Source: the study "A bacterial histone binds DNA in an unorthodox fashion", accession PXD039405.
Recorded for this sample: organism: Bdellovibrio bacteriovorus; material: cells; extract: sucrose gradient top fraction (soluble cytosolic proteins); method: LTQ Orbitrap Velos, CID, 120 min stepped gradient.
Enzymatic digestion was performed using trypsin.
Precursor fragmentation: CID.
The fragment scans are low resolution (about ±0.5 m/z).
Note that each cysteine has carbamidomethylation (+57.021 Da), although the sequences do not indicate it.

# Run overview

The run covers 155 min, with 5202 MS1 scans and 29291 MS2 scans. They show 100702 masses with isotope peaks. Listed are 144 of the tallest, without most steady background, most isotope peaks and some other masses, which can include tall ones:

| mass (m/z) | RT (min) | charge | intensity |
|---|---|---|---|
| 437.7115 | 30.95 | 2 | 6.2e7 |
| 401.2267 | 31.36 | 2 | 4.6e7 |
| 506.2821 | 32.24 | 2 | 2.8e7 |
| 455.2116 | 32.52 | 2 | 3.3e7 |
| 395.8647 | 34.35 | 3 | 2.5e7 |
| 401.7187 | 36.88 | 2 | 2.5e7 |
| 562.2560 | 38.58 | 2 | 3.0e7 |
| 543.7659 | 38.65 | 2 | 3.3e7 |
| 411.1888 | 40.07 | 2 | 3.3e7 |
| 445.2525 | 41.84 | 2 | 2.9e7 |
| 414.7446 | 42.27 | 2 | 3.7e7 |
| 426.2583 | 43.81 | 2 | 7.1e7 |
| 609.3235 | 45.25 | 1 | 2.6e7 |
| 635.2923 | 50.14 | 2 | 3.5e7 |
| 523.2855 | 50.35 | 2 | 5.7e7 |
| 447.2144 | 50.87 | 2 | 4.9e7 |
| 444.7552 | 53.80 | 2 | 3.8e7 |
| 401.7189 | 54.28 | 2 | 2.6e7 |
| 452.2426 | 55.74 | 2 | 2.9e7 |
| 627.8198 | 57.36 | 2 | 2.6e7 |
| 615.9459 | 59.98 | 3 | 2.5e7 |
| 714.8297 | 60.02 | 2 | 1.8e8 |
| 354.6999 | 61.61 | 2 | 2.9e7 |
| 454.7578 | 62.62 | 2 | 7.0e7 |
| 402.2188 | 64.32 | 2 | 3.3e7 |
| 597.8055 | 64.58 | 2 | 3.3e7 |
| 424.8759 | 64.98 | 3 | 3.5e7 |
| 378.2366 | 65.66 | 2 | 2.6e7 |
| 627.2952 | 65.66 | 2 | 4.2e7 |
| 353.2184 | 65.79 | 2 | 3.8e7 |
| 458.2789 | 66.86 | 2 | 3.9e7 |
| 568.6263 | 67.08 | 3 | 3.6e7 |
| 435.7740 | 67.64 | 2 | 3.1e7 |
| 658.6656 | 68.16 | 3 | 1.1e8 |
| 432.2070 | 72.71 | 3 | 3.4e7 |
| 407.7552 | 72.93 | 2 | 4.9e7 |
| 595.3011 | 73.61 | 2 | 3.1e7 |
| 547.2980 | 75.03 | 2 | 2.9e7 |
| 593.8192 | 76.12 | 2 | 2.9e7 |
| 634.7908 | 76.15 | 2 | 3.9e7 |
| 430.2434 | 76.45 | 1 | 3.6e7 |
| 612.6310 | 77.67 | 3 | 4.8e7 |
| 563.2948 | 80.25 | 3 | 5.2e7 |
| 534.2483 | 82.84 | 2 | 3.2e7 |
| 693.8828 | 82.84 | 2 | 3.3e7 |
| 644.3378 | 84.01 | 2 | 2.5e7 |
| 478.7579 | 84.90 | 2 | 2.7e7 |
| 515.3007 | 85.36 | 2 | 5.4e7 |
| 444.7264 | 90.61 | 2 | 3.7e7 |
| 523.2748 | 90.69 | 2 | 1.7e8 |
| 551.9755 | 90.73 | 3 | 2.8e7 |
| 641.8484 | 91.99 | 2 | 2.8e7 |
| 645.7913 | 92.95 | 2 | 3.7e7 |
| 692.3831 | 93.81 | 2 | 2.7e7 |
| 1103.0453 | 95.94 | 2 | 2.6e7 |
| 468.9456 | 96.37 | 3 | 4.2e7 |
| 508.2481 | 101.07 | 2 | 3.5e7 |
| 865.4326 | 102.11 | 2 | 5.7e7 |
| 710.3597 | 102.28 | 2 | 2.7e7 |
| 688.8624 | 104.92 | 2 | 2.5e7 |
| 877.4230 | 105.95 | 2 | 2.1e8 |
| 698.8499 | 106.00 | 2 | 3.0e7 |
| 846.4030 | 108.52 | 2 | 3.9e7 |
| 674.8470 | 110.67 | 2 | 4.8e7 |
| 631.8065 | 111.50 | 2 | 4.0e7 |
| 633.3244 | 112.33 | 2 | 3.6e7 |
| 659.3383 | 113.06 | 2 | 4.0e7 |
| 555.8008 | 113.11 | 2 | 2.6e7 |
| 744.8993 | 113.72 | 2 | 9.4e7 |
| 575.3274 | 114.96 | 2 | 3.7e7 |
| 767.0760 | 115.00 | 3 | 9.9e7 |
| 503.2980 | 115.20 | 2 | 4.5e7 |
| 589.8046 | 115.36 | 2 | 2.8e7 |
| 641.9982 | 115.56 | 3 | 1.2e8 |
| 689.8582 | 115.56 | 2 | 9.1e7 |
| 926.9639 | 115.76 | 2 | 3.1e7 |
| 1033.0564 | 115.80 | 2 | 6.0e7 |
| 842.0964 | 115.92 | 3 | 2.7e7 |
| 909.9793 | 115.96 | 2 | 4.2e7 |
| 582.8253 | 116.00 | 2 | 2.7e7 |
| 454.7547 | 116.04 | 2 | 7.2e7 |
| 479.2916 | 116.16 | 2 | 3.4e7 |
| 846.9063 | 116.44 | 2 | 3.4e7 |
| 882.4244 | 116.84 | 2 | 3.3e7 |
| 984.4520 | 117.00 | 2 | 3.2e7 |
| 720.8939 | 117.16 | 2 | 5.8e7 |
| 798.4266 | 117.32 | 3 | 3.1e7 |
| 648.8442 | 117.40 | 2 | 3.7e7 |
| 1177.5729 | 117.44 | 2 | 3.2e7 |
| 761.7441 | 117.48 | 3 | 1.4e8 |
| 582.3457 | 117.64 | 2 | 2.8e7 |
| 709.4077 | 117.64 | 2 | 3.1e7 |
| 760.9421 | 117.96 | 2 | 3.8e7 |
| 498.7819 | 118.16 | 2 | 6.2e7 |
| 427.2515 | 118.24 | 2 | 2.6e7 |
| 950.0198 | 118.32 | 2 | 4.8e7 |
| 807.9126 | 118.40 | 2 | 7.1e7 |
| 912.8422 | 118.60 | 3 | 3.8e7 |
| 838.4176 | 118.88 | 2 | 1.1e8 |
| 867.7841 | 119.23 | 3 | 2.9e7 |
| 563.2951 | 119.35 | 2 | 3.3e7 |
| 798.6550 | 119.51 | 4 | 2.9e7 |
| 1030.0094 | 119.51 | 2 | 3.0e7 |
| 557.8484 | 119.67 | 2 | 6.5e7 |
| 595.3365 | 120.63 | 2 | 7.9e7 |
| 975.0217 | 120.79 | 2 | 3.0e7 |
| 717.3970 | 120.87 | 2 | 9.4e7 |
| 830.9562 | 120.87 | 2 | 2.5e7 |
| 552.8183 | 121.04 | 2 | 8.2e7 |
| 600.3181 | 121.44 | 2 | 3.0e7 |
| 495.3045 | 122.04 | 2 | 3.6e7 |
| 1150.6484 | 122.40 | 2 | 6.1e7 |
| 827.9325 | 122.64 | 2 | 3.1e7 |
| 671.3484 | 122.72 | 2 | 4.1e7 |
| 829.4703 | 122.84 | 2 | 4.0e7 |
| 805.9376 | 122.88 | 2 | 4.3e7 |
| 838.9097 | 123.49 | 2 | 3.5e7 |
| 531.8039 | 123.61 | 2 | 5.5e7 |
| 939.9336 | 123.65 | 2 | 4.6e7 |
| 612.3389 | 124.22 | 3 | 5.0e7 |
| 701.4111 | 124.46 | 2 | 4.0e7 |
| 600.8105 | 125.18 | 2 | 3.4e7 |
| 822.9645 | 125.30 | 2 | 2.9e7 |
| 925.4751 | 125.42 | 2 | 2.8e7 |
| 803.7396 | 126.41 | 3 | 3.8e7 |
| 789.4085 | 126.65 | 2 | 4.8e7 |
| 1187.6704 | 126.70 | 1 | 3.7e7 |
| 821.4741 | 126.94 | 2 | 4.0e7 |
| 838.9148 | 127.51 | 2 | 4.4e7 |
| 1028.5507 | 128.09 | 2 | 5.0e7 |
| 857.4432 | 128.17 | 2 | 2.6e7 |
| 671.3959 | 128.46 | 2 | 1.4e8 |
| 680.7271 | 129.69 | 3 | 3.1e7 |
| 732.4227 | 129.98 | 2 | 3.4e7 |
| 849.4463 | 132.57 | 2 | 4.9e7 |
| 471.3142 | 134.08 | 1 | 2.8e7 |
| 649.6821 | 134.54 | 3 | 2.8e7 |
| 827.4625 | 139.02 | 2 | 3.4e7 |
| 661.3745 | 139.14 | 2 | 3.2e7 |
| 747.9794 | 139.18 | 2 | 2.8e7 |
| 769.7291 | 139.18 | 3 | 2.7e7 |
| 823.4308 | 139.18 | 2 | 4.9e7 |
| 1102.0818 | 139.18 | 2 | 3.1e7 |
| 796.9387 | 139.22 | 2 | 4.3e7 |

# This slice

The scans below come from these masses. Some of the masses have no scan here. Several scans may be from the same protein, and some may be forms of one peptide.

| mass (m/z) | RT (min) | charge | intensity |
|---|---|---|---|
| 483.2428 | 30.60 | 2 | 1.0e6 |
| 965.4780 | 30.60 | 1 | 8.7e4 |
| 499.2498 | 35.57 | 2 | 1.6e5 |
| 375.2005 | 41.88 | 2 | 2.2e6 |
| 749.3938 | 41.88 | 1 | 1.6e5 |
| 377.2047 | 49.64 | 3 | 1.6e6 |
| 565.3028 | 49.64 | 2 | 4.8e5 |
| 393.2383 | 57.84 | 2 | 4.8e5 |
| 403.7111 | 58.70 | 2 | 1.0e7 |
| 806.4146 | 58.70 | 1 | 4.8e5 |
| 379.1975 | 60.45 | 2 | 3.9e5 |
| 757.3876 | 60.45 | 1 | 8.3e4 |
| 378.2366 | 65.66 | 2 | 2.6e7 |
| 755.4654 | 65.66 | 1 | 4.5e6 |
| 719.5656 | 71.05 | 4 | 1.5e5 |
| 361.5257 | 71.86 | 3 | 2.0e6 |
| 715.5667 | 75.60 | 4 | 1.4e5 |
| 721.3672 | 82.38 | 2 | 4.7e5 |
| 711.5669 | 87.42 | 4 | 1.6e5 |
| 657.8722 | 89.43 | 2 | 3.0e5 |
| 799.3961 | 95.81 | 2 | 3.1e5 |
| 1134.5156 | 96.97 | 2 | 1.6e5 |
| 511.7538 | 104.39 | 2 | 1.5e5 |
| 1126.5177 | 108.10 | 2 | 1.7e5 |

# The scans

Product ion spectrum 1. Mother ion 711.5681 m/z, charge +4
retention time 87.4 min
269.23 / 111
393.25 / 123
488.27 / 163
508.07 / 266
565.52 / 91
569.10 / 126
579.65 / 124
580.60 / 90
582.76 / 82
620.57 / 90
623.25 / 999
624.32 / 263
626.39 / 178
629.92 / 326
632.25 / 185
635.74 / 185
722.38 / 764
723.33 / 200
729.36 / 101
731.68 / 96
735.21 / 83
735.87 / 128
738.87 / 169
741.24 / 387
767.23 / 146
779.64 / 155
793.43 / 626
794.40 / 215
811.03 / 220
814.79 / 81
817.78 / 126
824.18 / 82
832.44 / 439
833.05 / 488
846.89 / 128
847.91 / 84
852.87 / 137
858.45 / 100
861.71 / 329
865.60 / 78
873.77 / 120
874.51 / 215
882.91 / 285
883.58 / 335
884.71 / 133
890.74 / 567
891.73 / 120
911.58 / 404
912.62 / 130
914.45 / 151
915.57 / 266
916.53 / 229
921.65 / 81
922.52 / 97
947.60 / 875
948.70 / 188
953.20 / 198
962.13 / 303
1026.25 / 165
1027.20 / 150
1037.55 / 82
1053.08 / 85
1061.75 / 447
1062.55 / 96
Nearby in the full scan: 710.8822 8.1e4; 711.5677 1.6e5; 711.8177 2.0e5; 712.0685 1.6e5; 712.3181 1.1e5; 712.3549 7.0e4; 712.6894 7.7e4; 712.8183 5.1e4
Peak identities:
393.25: y3+
508.07: y4+
623.25: y5+
722.38: y6+
793.43: y7+
811.03: y15++
269.23: b2+
1037.55: b9+
569.10: b10++
767.23: b14++
832.44: b15++
882.91: b16++
911.58: b17++
962.13: b18++
1026.25: b19++
1061.75: b20++
741.24: b21+++
861.71: b24+++
890.74: b25+++
624.32: y5+ 13C
723.33: y6+ 13C
794.40: y7+ 13C
Candidate: MHNEQVQGLVSHDGMTGTQAVDDMSR [0.99]
From: NADH-quinone oxidoreductase subunit B (nuoB, Q6MIR4)

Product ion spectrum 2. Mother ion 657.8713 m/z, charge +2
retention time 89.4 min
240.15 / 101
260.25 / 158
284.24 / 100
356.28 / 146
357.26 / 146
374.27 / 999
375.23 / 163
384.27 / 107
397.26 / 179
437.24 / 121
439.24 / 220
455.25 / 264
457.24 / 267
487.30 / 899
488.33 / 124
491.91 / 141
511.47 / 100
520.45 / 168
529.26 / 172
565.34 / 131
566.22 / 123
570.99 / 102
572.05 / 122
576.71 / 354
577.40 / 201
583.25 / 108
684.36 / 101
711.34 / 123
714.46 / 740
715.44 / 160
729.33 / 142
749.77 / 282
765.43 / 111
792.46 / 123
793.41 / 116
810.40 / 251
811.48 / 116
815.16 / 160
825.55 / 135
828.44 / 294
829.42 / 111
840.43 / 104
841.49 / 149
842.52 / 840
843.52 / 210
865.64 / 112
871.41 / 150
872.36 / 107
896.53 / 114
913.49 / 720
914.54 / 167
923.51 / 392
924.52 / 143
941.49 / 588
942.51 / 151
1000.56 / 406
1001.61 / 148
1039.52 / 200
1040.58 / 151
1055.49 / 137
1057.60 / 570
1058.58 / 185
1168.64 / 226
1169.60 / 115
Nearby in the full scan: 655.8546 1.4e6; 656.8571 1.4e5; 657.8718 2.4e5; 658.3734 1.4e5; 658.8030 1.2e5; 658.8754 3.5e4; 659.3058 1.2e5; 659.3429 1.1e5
Peak identities:
260.25: y2+
374.27: y3+
487.30: y4+
714.46: y6+
842.52: y7+
913.49: y8+
457.24: y8++
1000.56: y9+
1057.60: y10+
529.26: y10++
729.33: b8+
828.44: b9+
941.49: b10+
1055.49: b11+
1168.64: b12+
356.28: y3-H2O+
896.53: y8-NH3+
240.15: b3-H2O+
384.27: b5-H2O+
455.25: b6-H2O+
583.25: b7-H2O+
711.34: b8-H2O+
810.40: b9-H2O+
923.51: b10-H2O+
375.23: y3+ 13C
488.33: y4+ 13C
715.44: y6+ 13C
811.48: b9-H2O+ 13C
829.42: b9+ 13C
843.52: y7+ 13C
914.54: y8+ 13C
942.51: b10+ 13C
1001.61: y9+ 13C
1058.58: y10+ 13C
1169.60: b12+ 13C
Candidate: GSLGSAQQVINLK [0.99]
From: Type I restriction-modification system, S subunit (hsdS, Q6MH62)

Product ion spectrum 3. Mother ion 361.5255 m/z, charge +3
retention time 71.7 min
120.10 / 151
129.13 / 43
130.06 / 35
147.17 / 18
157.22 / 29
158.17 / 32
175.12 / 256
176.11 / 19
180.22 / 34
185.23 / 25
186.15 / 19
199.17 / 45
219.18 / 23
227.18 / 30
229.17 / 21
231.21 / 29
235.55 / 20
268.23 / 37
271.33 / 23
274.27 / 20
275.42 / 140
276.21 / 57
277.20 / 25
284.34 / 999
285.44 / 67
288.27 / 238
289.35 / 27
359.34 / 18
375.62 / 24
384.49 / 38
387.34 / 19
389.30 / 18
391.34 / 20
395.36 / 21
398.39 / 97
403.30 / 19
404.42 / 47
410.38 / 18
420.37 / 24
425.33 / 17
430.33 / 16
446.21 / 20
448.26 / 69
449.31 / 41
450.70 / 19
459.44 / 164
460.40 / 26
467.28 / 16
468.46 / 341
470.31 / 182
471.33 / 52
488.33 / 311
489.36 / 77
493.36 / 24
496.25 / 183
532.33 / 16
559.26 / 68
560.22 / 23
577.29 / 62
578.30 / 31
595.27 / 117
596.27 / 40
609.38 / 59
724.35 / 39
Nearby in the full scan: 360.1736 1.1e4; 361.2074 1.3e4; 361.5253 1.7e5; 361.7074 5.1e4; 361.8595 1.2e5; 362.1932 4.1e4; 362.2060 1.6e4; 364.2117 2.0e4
Peak identities:
175.12: y1+
288.27: y2+
488.33: y4+
404.42: y7++
468.46: y8++
448.26: b4+
595.27: b5+
724.35: b6+
398.39: b7++
158.17: y1-NH3+
470.31: y4-H2O+
459.44: y8-H2O++
577.29: b5-H2O+
120.10: imm(F)
489.36: y4+ 13C
596.27: b5+ 13C
Candidate: FKN[+0.9840]GFEALR [0.98]
From: EF-hand domain-containing protein (Bd2723, Q6MJP7)

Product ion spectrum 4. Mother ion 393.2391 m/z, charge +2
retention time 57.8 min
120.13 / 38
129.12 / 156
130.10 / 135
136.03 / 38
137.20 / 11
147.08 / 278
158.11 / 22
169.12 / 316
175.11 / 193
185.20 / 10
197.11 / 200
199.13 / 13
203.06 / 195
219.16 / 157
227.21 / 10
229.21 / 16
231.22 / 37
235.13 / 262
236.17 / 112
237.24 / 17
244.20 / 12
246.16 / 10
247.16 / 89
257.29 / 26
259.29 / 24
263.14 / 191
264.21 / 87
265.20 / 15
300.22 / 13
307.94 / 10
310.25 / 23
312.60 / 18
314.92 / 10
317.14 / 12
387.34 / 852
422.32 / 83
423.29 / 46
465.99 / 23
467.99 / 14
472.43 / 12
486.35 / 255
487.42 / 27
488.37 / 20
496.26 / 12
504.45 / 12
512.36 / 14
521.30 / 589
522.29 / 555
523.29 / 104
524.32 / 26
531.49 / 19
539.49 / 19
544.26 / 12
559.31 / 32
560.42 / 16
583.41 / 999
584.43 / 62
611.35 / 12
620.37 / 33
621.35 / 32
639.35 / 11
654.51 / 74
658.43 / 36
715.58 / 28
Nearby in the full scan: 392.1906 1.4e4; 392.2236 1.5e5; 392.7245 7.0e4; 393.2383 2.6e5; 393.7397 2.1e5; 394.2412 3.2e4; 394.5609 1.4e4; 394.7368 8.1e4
Peak identities:
387.34: y3+
486.35: y4+
583.41: y5+
654.51: y6+
203.06: b2+
158.11: y1-NH3+
175.11: y1+ or a2+
487.42: y4+ 13C
584.43: y5+ 13C
Candidate: MAPVIVR [0.99]
From: NADH-quinone oxidoreductase subunit B (nuoB, Q6MIR4)

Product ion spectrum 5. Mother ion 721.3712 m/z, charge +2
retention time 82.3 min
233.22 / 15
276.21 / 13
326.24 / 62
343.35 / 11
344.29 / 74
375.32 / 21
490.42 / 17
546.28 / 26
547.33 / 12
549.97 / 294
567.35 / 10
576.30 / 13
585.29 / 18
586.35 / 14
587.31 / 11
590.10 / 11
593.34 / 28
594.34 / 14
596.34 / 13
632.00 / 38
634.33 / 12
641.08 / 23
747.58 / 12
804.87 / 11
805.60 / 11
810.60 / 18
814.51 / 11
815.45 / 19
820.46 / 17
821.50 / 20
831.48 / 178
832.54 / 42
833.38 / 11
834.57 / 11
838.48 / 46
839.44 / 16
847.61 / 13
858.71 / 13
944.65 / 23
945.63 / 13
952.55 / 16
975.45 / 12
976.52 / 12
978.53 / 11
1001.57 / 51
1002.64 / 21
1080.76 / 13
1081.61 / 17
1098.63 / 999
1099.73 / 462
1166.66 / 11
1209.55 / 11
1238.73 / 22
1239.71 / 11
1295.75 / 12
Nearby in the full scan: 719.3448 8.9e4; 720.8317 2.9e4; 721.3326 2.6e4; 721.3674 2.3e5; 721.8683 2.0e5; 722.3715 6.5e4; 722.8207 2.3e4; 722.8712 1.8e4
Peak identities:
375.32: y3+
831.48: y7+
944.65: y8+
1001.57: y9+
1098.63: y10+
549.97: y10++
344.29: b4+
838.48: b9+
326.24: b4-H2O+
593.34: b7-H2O+
832.54: y7+ 13C
839.44: b9+ 13C
945.63: y8+ 13C
1002.64: y9+ 13C
1099.73: y10+ 13C
Candidate: GSAQPGLNLNDVEK [0.90]
From: Type I restriction-modification system, S subunit (hsdS, Q6MH62)

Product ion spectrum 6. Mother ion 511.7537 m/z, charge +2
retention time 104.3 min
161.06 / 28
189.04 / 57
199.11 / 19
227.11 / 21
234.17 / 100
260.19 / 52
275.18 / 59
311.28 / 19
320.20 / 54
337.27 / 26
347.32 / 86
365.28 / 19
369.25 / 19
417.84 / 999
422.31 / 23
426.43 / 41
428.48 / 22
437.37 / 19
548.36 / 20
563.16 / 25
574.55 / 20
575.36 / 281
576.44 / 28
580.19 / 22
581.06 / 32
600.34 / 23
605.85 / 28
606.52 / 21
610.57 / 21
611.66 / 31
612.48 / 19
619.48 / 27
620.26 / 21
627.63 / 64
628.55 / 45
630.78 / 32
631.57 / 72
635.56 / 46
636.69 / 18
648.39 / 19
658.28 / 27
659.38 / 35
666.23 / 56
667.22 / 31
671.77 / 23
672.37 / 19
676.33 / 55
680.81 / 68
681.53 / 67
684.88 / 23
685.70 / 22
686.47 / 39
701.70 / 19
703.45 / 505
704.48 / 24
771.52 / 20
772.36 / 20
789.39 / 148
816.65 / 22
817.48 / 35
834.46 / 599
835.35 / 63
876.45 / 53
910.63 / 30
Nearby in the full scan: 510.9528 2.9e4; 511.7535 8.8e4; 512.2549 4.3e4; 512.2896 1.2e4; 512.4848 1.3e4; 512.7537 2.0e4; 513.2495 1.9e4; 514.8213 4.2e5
Peak identities:
234.17: y2+
347.32: y3+
575.36: y5+
703.45: y6+
834.46: y7+
417.84: y7++
189.04: b2+
320.20: b3+
563.16: b5+
676.33: b6+
789.39: b7+
876.45: b8+
686.47: y6-NH3+
817.48: y7-NH3+
658.28: b6-H2O+
659.38: b6-NH3+
772.36: b7-NH3+
161.06: a2+
576.44: y5+ 13C
704.48: y6+ 13C
835.35: y7+ 13C
Candidate: GMMQDLLSK [0.99]
From: Type I restriction-modification system, S subunit (hsdS, Q6MH62)

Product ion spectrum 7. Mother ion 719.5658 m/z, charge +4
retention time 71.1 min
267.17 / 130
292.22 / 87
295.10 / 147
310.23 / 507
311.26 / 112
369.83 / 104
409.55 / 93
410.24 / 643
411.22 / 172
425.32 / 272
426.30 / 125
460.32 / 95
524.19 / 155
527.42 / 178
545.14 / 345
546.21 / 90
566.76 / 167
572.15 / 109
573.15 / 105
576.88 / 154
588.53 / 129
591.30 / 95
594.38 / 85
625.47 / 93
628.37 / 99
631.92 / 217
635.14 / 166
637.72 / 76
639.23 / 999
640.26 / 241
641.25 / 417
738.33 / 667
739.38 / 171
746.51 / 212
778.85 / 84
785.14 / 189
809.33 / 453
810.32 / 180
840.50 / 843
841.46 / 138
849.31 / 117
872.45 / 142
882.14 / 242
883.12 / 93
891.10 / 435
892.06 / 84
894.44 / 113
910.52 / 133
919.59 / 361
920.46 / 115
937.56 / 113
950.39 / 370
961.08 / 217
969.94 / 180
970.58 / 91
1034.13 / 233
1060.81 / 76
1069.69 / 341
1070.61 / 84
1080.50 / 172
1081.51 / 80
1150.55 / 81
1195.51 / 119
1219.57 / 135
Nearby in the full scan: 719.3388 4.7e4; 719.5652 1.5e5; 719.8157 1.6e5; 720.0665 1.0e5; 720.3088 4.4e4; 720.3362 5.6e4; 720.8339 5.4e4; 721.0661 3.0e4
Peak identities:
524.19: y4+
639.23: y5+
738.33: y6+
809.33: y7+
937.56: y8+
527.42: b9++
576.88: b10++
840.50: b15++
891.10: b16++
919.59: b17++
969.94: b18++
1034.13: b19++
1069.69: b20++
267.17: b2-H2O+
961.08: b18-H2O++
746.51: b13++ or b21+++
910.52: b17-H2O++ or y25+++
640.26: y5+ 13C
739.38: y6+ 13C
810.32: y7+ 13C
Candidate: M[+15.9949]HNEQVQGLVSHDGMTGTQAVDDM[+15.9949]SR [0.65] or MHNEQVQGLVSHDGM[+15.9949]TGTQAVDDM[+15.9949]SR [0.35]
From: NADH-quinone oxidoreductase subunit B (nuoB, Q6MIR4)

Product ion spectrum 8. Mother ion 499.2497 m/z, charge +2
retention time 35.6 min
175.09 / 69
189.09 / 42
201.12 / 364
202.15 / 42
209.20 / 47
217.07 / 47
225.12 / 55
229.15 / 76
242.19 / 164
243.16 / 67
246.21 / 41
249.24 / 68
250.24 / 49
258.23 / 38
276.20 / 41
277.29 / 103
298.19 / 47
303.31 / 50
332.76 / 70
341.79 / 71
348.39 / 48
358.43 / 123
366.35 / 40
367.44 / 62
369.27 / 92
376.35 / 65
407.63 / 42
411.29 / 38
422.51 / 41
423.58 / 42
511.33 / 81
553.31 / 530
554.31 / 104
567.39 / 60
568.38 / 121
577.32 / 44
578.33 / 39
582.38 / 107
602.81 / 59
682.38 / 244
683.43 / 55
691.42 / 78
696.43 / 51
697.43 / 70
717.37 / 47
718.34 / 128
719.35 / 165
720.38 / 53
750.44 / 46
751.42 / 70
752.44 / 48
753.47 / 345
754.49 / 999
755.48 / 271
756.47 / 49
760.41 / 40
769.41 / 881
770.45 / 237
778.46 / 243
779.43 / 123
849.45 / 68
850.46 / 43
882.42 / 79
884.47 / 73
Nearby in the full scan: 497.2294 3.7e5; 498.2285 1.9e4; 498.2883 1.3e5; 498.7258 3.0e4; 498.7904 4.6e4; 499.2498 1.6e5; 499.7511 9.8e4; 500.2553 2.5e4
Peak identities:
175.09: y1+
303.31: y2+
553.31: y4+
277.29: y4++
682.38: y5+
769.41: y6+
882.42: y7+
229.15: b2+
751.42: y6-H2O+
298.19: b3-H2O+
201.12: a2+
554.31: y4+ 13C
683.43: y5+ 13C
770.45: y6+ 13C
Candidate: DISESYKR [0.90]
From: Type I restriction-modification system, S subunit (hsdS, Q6MH62)

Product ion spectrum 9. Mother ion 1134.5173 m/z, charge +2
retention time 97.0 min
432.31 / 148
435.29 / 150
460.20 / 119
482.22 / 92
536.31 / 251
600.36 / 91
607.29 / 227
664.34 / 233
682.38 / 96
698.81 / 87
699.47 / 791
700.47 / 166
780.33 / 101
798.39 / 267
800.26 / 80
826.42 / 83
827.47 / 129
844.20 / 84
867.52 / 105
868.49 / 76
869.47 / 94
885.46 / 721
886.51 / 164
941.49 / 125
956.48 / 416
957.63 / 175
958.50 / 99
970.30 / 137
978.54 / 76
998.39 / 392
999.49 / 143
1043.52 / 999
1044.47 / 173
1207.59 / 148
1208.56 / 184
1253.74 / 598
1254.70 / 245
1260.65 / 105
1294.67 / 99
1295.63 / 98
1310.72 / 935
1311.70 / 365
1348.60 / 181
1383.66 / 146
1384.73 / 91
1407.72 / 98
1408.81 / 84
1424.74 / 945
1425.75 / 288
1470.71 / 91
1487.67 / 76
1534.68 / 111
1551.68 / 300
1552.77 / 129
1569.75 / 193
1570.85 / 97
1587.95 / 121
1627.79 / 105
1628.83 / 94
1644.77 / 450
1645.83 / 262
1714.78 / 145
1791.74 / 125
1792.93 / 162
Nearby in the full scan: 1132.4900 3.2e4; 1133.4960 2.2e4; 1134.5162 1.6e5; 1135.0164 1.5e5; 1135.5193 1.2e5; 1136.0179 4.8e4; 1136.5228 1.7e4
Peak identities:
435.29: y4+
536.31: y5+
699.47: y6+
798.39: y7+
885.46: y8+
956.48: y9+
1043.52: y10+
1253.74: y12+
1310.72: y13+
1424.74: y14+
1644.77: y16+
1791.74: y17+
1383.66: b14+
1470.71: b15+
1569.75: b16+
682.38: y6-NH3+
780.33: y7-H2O+
867.52: y8-H2O+
1407.72: y14-NH3+
1627.79: y16-NH3+
460.20: b5-NH3+
607.29: b6-NH3+
664.34: b7-NH3+
826.42: b8-H2O+
827.47: b8-NH3+
941.49: b9-NH3+
998.39: b10-NH3+
1207.59: b12-H2O+
1208.56: b12-NH3+
1294.67: b13-H2O+
1551.68: b16-H2O+
1714.78: b17-H2O+
700.47: y6+ 13C
886.51: y8+ 13C
957.63: y9+ 13C
999.49: b10-NH3+ 13C
1044.47: y10+ 13C
1254.70: y12+ 13C
1295.63: b13-H2O+ 13C
1311.70: y13+ 13C
1384.73: b14+ 13C
1408.81: y14-NH3+ 13C
1425.75: y14+ 13C
1552.77: b16-H2O+ 13C
1570.85: b16+ 13C
1628.83: y16-NH3+ 13C
1645.83: y16+ 13C
1792.93: y17+ 13C
Candidate: QGGAYM[+15.9949]GYNGPLSASVYTSNSK [0.99]
From: EF-hand domain-containing protein (Bd2723, Q6MJP7)

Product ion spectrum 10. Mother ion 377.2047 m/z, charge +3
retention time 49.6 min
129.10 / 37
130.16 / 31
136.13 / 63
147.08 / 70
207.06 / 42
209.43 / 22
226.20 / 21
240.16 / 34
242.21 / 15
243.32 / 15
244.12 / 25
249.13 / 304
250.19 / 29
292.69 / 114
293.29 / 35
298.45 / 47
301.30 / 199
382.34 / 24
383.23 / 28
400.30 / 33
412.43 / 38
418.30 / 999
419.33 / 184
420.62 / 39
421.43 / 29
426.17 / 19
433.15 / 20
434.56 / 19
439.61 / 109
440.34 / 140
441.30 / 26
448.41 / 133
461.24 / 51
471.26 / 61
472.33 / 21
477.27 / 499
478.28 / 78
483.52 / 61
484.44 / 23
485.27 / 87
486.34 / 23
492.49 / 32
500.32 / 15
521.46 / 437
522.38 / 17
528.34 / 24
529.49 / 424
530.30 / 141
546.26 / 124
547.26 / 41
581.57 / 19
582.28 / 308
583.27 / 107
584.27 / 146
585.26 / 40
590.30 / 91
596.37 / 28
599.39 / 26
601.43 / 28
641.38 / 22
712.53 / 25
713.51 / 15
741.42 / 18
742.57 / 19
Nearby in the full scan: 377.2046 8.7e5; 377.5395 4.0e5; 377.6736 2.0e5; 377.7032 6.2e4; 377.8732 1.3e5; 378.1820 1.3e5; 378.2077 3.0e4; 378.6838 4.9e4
Peak identities:
147.08: y1+
418.30: y4+
546.26: y5+
448.41: y8++
529.49: y9++
471.26: b4+
584.27: b5+
292.69: b5++
129.10: y1-H2O+
244.12: y2-H2O+
641.38: y6-H2O+
207.06: a2+
136.13: imm(Y)
419.33: y4+ 13C
472.33: b4+ 13C
547.26: y5+ 13C
585.26: b5+ 13C
Candidate: AYHVLQGVDK [0.99]
From: NADH-quinone oxidoreductase subunit B (nuoB, Q6MIR4)

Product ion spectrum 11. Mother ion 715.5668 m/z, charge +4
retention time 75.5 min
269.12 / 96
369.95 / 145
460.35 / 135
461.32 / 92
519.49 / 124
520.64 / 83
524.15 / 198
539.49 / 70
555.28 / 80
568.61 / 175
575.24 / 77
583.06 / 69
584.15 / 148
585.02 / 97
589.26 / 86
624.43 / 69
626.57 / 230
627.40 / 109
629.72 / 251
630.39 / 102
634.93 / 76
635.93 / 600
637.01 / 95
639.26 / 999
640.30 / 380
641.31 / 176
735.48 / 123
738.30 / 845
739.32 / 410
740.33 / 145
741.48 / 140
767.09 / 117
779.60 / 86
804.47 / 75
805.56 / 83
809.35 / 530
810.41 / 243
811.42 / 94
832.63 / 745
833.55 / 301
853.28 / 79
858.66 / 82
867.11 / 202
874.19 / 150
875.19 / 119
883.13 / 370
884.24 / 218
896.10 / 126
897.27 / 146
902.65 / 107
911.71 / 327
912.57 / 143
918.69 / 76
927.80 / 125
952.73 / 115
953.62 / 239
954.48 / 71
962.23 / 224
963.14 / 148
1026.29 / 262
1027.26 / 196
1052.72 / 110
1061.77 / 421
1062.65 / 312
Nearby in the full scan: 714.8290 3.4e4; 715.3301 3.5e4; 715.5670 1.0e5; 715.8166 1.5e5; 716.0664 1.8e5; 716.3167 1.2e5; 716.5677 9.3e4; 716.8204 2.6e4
Against scan 1, the neutral mass is about 15.99 Da heavier. Recurring here: scan 1's b2+, b14++, b15++, b16++, b18++, b19++ and b20++. Moved by the same mass: scan 1's y4+ to 524.15, y5+ to 639.26, y6+ to 738.30, y7+ to 809.35.
Peak identities:
524.15: y4+
639.26: y5+
738.30: y6+
809.35: y7+
575.24: y16+++
269.12: b2+
519.49: b9++
767.09: b14++
832.63: b15++
555.28: b15+++
883.13: b16++
962.23: b18++
1026.29: b19++
1061.77: b20++
853.28: y16-H2O++
911.71: b17++ or y17++
810.41: y7+ 13C
Candidate: MHNEQVQGLVSHDGMTGTQAVDDM[+15.9949]SR [0.99]
From: NADH-quinone oxidoreductase subunit B (nuoB, Q6MIR4)

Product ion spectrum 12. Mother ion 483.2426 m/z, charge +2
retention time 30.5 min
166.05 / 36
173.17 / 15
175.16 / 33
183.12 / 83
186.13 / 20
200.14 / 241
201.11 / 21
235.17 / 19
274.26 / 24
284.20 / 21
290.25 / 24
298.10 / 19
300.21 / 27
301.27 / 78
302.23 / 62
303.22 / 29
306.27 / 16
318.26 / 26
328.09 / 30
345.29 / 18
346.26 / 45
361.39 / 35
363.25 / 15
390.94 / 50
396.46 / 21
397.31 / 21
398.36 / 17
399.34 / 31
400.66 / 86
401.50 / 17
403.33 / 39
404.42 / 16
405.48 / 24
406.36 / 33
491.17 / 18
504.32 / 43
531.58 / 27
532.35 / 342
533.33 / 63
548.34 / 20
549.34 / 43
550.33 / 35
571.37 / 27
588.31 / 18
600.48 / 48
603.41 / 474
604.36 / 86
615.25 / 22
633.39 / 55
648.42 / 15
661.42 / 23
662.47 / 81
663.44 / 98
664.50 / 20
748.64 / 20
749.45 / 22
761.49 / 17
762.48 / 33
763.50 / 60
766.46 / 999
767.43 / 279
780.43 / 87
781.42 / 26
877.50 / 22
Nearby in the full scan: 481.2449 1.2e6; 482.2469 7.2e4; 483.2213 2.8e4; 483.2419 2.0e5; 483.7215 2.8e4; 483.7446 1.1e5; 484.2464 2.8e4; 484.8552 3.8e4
Peak identities:
175.16: y1+
274.26: y2+
361.39: y3+
532.35: y5+
603.41: y6+
766.46: y7+
200.14: b2+
363.25: b3+
749.45: y7-NH3+
877.50: y8-NH3+
183.12: b2-NH3+
346.26: b3-NH3+
533.33: y5+ 13C
604.36: y6+ 13C
767.43: y7+ 13C
Candidate: AQYAGNSVR [0.99]
From: EF-hand domain-containing protein (Bd2723, Q6MJP7)

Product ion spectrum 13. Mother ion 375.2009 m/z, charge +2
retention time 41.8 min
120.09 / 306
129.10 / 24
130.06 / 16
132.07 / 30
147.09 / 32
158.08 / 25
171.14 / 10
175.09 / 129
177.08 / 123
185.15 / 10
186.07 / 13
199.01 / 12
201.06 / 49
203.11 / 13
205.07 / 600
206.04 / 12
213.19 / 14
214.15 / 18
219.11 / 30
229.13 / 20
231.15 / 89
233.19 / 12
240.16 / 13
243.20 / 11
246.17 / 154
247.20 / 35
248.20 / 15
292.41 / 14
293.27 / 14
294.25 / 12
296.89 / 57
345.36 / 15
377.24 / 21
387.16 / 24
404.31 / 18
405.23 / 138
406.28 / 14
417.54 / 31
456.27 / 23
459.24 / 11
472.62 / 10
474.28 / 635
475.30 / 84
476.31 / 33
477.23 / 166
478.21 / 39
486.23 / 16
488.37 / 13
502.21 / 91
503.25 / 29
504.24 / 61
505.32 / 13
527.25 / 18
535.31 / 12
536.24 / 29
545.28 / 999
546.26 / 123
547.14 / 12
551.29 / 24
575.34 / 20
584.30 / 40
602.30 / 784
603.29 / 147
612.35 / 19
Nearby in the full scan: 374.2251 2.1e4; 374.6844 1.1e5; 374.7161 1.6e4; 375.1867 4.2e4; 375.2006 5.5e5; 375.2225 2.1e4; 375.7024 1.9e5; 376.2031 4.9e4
Peak identities:
175.09: y1+
246.17: y2+
474.28: y4+
545.28: y5+
602.30: y6+
205.07: b2+
405.23: b4+
504.24: b5+
158.08: y1-NH3+
229.13: y2-NH3+
456.27: y4-H2O+
584.30: y6-H2O+
387.16: b4-H2O+
177.08: a2+
377.24: a4+
406.28: b4+ 13C
475.30: y4+ 13C
505.32: b5+ 13C
546.26: y5+ 13C
603.29: y6+ 13C
Candidate: FGAEVAR [0.99]
From: NADH-quinone oxidoreductase subunit B (nuoB, Q6MIR4)

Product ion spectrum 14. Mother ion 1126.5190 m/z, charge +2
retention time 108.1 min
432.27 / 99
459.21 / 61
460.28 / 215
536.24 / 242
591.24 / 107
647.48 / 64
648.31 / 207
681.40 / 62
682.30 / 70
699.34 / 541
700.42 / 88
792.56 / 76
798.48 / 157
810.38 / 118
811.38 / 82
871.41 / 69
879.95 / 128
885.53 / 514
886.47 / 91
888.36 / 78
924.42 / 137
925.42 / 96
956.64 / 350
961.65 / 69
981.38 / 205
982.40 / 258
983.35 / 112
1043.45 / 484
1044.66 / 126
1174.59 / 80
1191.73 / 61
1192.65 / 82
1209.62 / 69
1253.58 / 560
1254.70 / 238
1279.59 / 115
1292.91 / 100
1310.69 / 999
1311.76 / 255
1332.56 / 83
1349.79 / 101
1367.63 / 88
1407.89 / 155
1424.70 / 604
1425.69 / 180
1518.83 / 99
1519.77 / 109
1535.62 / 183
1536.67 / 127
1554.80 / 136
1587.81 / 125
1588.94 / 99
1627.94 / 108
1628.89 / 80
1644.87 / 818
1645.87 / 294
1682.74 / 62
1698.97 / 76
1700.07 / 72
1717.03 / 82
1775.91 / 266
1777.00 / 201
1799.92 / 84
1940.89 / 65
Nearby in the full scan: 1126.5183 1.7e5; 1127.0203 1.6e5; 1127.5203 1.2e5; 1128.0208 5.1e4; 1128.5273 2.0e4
Compared with scan 9, this peptide measures about 16.00 Da lighter. Shared peaks include that scan's y7+, y8+, y9+, y10+, y12+, y13+, y14+ and y16+. Moved by the same mass: that scan's b14+ to 1367.63, y17+ to 1775.91.
Peak identities:
536.24: y5+
699.34: y6+
798.48: y7+
885.53: y8+
956.64: y9+
1043.45: y10+
1253.58: y12+
1310.69: y13+
1424.70: y14+
1587.81: y15+
1644.87: y16+
1775.91: y17+
888.36: y17++
1209.62: b12+
1367.63: b14+
1717.03: b17+
681.40: y6-H2O+
682.30: y6-NH3+
459.21: b5-H2O+
460.28: b5-NH3+
591.24: b6-NH3+
648.31: b7-NH3+
810.38: b8-H2O+
924.42: b9-H2O+
981.38: b10-H2O+
982.40: b10-NH3+
1191.73: b12-H2O+
1192.65: b12-NH3+
1279.59: b13-NH3+
1535.62: b16-H2O+
1698.97: b17-H2O+
1799.92: b18-H2O+
700.42: y6+ 13C
886.47: y8+ 13C
983.35: b10-NH3+ 13C
1254.70: y12+ 13C
1311.76: y13+ 13C
1425.69: y14+ 13C
1588.94: y15+ 13C
1645.87: y16+ 13C
1700.07: b17-H2O+ 13C
1777.00: y17+ 13C
Candidate: QGGAYMGYNGPLSASVYTSNSK [0.99]
From: EF-hand domain-containing protein (Bd2723, Q6MJP7)

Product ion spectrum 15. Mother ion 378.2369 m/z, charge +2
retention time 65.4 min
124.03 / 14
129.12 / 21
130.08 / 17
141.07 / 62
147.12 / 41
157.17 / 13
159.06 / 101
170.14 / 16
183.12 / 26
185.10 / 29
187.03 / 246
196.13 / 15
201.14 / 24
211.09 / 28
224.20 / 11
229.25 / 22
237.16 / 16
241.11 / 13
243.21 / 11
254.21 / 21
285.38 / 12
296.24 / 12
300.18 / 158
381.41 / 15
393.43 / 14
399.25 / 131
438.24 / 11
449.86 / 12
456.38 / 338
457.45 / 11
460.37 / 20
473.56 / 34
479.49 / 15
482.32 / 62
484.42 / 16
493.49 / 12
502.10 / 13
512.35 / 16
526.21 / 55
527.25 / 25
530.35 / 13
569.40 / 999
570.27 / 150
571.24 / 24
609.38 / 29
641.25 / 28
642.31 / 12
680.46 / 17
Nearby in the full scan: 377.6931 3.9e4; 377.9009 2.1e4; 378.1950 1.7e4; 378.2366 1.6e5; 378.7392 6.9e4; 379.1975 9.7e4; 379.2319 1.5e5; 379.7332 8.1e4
Peak identities:
147.12: y1+
456.38: y4+
569.40: y5+
187.03: b2+
300.18: b3+
399.25: b4+
609.38: b6+
129.12: y1-H2O+
159.06: a2+
457.45: y4+ 13C
570.27: y5+ 13C
Candidate: GELVPLK [0.95]
From: EF-hand domain-containing protein (Bd2723, Q6MJP7)

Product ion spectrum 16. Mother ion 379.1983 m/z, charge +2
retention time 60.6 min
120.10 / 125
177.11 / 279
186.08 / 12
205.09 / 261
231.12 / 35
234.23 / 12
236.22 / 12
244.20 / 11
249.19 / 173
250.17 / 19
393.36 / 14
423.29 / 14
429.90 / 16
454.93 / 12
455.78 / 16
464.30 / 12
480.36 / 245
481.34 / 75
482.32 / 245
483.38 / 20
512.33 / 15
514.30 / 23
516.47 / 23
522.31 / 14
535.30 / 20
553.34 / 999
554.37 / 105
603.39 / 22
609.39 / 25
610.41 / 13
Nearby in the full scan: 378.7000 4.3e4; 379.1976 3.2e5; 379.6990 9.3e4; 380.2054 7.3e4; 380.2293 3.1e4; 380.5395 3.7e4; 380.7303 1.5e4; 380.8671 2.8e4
Peak identities:
482.32: y4+
553.34: y5+
205.09: b2+
177.11: a2+
120.10: imm(F)
483.38: y4+ 13C
554.37: y5+ 13C
Candidate: GFAFTSK [0.98]
From: NADH-quinone oxidoreductase subunit B (nuoB, Q6MIR4)

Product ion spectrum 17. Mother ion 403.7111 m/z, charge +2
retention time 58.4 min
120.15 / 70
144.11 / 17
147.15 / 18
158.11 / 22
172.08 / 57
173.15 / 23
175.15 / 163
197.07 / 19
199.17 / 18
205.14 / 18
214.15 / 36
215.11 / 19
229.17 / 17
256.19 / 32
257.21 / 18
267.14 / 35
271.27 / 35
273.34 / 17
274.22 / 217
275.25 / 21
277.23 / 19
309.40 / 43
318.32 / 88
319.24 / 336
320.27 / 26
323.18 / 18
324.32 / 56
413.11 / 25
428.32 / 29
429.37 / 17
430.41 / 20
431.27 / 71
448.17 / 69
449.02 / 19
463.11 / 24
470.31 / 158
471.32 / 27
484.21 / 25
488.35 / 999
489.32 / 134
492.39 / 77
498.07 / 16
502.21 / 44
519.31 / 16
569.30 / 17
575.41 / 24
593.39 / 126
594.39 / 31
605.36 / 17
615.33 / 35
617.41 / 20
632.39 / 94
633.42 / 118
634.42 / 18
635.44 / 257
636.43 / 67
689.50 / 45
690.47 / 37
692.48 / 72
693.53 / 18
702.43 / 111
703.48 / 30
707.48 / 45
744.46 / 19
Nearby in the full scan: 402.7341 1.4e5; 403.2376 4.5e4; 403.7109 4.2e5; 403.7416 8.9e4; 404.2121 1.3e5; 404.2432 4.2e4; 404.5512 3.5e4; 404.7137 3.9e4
Compared with scan 3, this peptide measures about 276.15 Da lighter. Recurring here: that scan's y1+ and y4+. Moved by the same mass: that scan's b4+ to 172.08 (b2+ here), b5+ to 319.24 (b3+ here), b6+ to 448.17 (b4+ here).
Peak identities:
175.15: y1+
488.35: y4+
635.44: y5+
318.32: y5++
692.48: y6+
172.08: b2+
319.24: b3+
448.17: b4+
632.39: b6+
158.11: y1-NH3+
271.27: y2-NH3+
470.31: y4-H2O+
431.27: b4-NH3+
502.21: b5-NH3+
615.33: b6-NH3+
120.15: imm(F)
449.02: b4+ 13C
489.32: y4+ 13C
636.43: y5+ 13C
693.53: y6+ 13C
Candidate: NGFEALR [0.99]
From: EF-hand domain-containing protein (Bd2723, Q6MJP7)

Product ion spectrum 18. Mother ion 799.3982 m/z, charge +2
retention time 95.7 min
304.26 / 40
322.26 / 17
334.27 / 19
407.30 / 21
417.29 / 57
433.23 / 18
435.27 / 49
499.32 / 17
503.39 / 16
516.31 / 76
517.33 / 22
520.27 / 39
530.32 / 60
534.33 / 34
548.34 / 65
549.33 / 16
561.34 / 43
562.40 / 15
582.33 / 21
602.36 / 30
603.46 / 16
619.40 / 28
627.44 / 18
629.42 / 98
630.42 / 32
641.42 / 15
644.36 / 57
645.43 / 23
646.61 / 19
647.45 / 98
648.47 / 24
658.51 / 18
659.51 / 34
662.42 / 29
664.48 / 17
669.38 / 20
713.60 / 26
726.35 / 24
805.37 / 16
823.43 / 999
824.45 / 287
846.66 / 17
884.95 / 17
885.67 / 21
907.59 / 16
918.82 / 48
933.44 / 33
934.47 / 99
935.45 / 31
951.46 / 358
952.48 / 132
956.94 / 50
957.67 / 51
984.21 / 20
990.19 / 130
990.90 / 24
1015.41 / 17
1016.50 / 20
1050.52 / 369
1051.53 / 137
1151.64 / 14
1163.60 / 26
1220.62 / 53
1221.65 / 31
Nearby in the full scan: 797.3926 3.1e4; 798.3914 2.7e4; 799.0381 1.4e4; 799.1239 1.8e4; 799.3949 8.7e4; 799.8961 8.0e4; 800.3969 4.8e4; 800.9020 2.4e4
Peak identities:
304.26: y2+
582.33: y4+
726.35: y6+
823.43: y7+
951.46: y8+
1050.52: y9+
1163.60: y10+
1220.62: y11+
435.27: b4+
548.34: b5+
647.45: b6+
933.44: y8-H2O+
934.47: y8-NH3+
417.29: b4-H2O+
530.32: b5-H2O+
629.42: b6-H2O+
407.30: a4+
520.27: a5+
619.40: a6+
549.33: b5+ 13C
648.47: b6+ 13C
824.45: y7+ 13C
935.45: y8-NH3+ 13C
952.48: y8+ 13C
1051.53: y9+ 13C
1221.65: y11+ 13C
Candidate: ITYGIVQPGSYDER [0.99]
From: Type I restriction-modification system, S subunit (hsdS, Q6MH62)

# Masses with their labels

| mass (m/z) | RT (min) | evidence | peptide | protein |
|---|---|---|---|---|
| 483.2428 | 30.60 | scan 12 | AQYAGNSVR | EF-hand domain-containing protein (Q6MJP7) |
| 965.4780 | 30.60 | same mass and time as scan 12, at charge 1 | AQYAGNSVR | EF-hand domain-containing protein (Q6MJP7) |
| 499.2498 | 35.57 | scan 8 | DISESYKR | hsdS |
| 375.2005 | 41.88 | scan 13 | FGAEVAR | nuoB |
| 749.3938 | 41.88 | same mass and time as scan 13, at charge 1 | FGAEVAR | nuoB |
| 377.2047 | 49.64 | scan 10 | AYHVLQGVDK | nuoB |
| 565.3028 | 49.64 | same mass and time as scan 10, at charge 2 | AYHVLQGVDK | nuoB |
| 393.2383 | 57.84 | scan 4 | MAPVIVR | nuoB |
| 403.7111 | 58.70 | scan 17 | NGFEALR | EF-hand domain-containing protein (Q6MJP7) |
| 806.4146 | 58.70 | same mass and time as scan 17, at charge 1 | NGFEALR | EF-hand domain-containing protein (Q6MJP7) |
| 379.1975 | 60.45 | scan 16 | GFAFTSK | nuoB |
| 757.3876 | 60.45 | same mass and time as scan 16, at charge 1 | GFAFTSK | nuoB |
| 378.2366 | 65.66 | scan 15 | GELVPLK | EF-hand domain-containing protein (Q6MJP7) |
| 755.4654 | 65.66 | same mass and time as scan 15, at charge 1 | GELVPLK | EF-hand domain-containing protein (Q6MJP7) |
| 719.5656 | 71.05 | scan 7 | M[+15.9949]HNEQVQGLVSHDGMTGTQAVDDM[+15.9949]SR (site uncertain) | nuoB |
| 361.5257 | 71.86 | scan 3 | FKN[+0.9840]GFEALR | EF-hand domain-containing protein (Q6MJP7) |
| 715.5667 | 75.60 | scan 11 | MHNEQVQGLVSHDGMTGTQAVDDM[+15.9949]SR | nuoB |
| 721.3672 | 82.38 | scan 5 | GSAQPGLNLNDVEK | hsdS |
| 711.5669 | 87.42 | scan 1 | MHNEQVQGLVSHDGMTGTQAVDDMSR | nuoB |
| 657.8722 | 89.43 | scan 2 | GSLGSAQQVINLK | hsdS |
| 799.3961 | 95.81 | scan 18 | ITYGIVQPGSYDER | hsdS |
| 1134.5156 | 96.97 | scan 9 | QGGAYM[+15.9949]GYNGPLSASVYTSNSK | EF-hand domain-containing protein (Q6MJP7) |
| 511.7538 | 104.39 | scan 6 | GMMQDLLSK | hsdS |
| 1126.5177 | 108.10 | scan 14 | QGGAYMGYNGPLSASVYTSNSK | EF-hand domain-containing protein (Q6MJP7) |

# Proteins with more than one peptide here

- Scans 1, 4, 7, 10, 11, 13 and 16: 5 peptides of NADH-quinone oxidoreductase subunit B (nuoB, Q6MIR4). These scans cover residues 1-33, 73-79, 98-104 and 130-139 of its 187 residues.
- Scans 2, 5, 6, 8 and 18: 5 peptides of Type I restriction-modification system, S subunit (hsdS, Q6MH62). These scans cover residues 62-69, 134-146, 191-199, 233-246 and 349-362 of its 417 residues.
- Scans 3, 9, 12, 14, 15 and 17: 5 peptides of EF-hand domain-containing protein (Bd2723, Q6MJP7). These scans cover residues 127-135, 175-196, 282-290 and 325-331 of its 384 residues.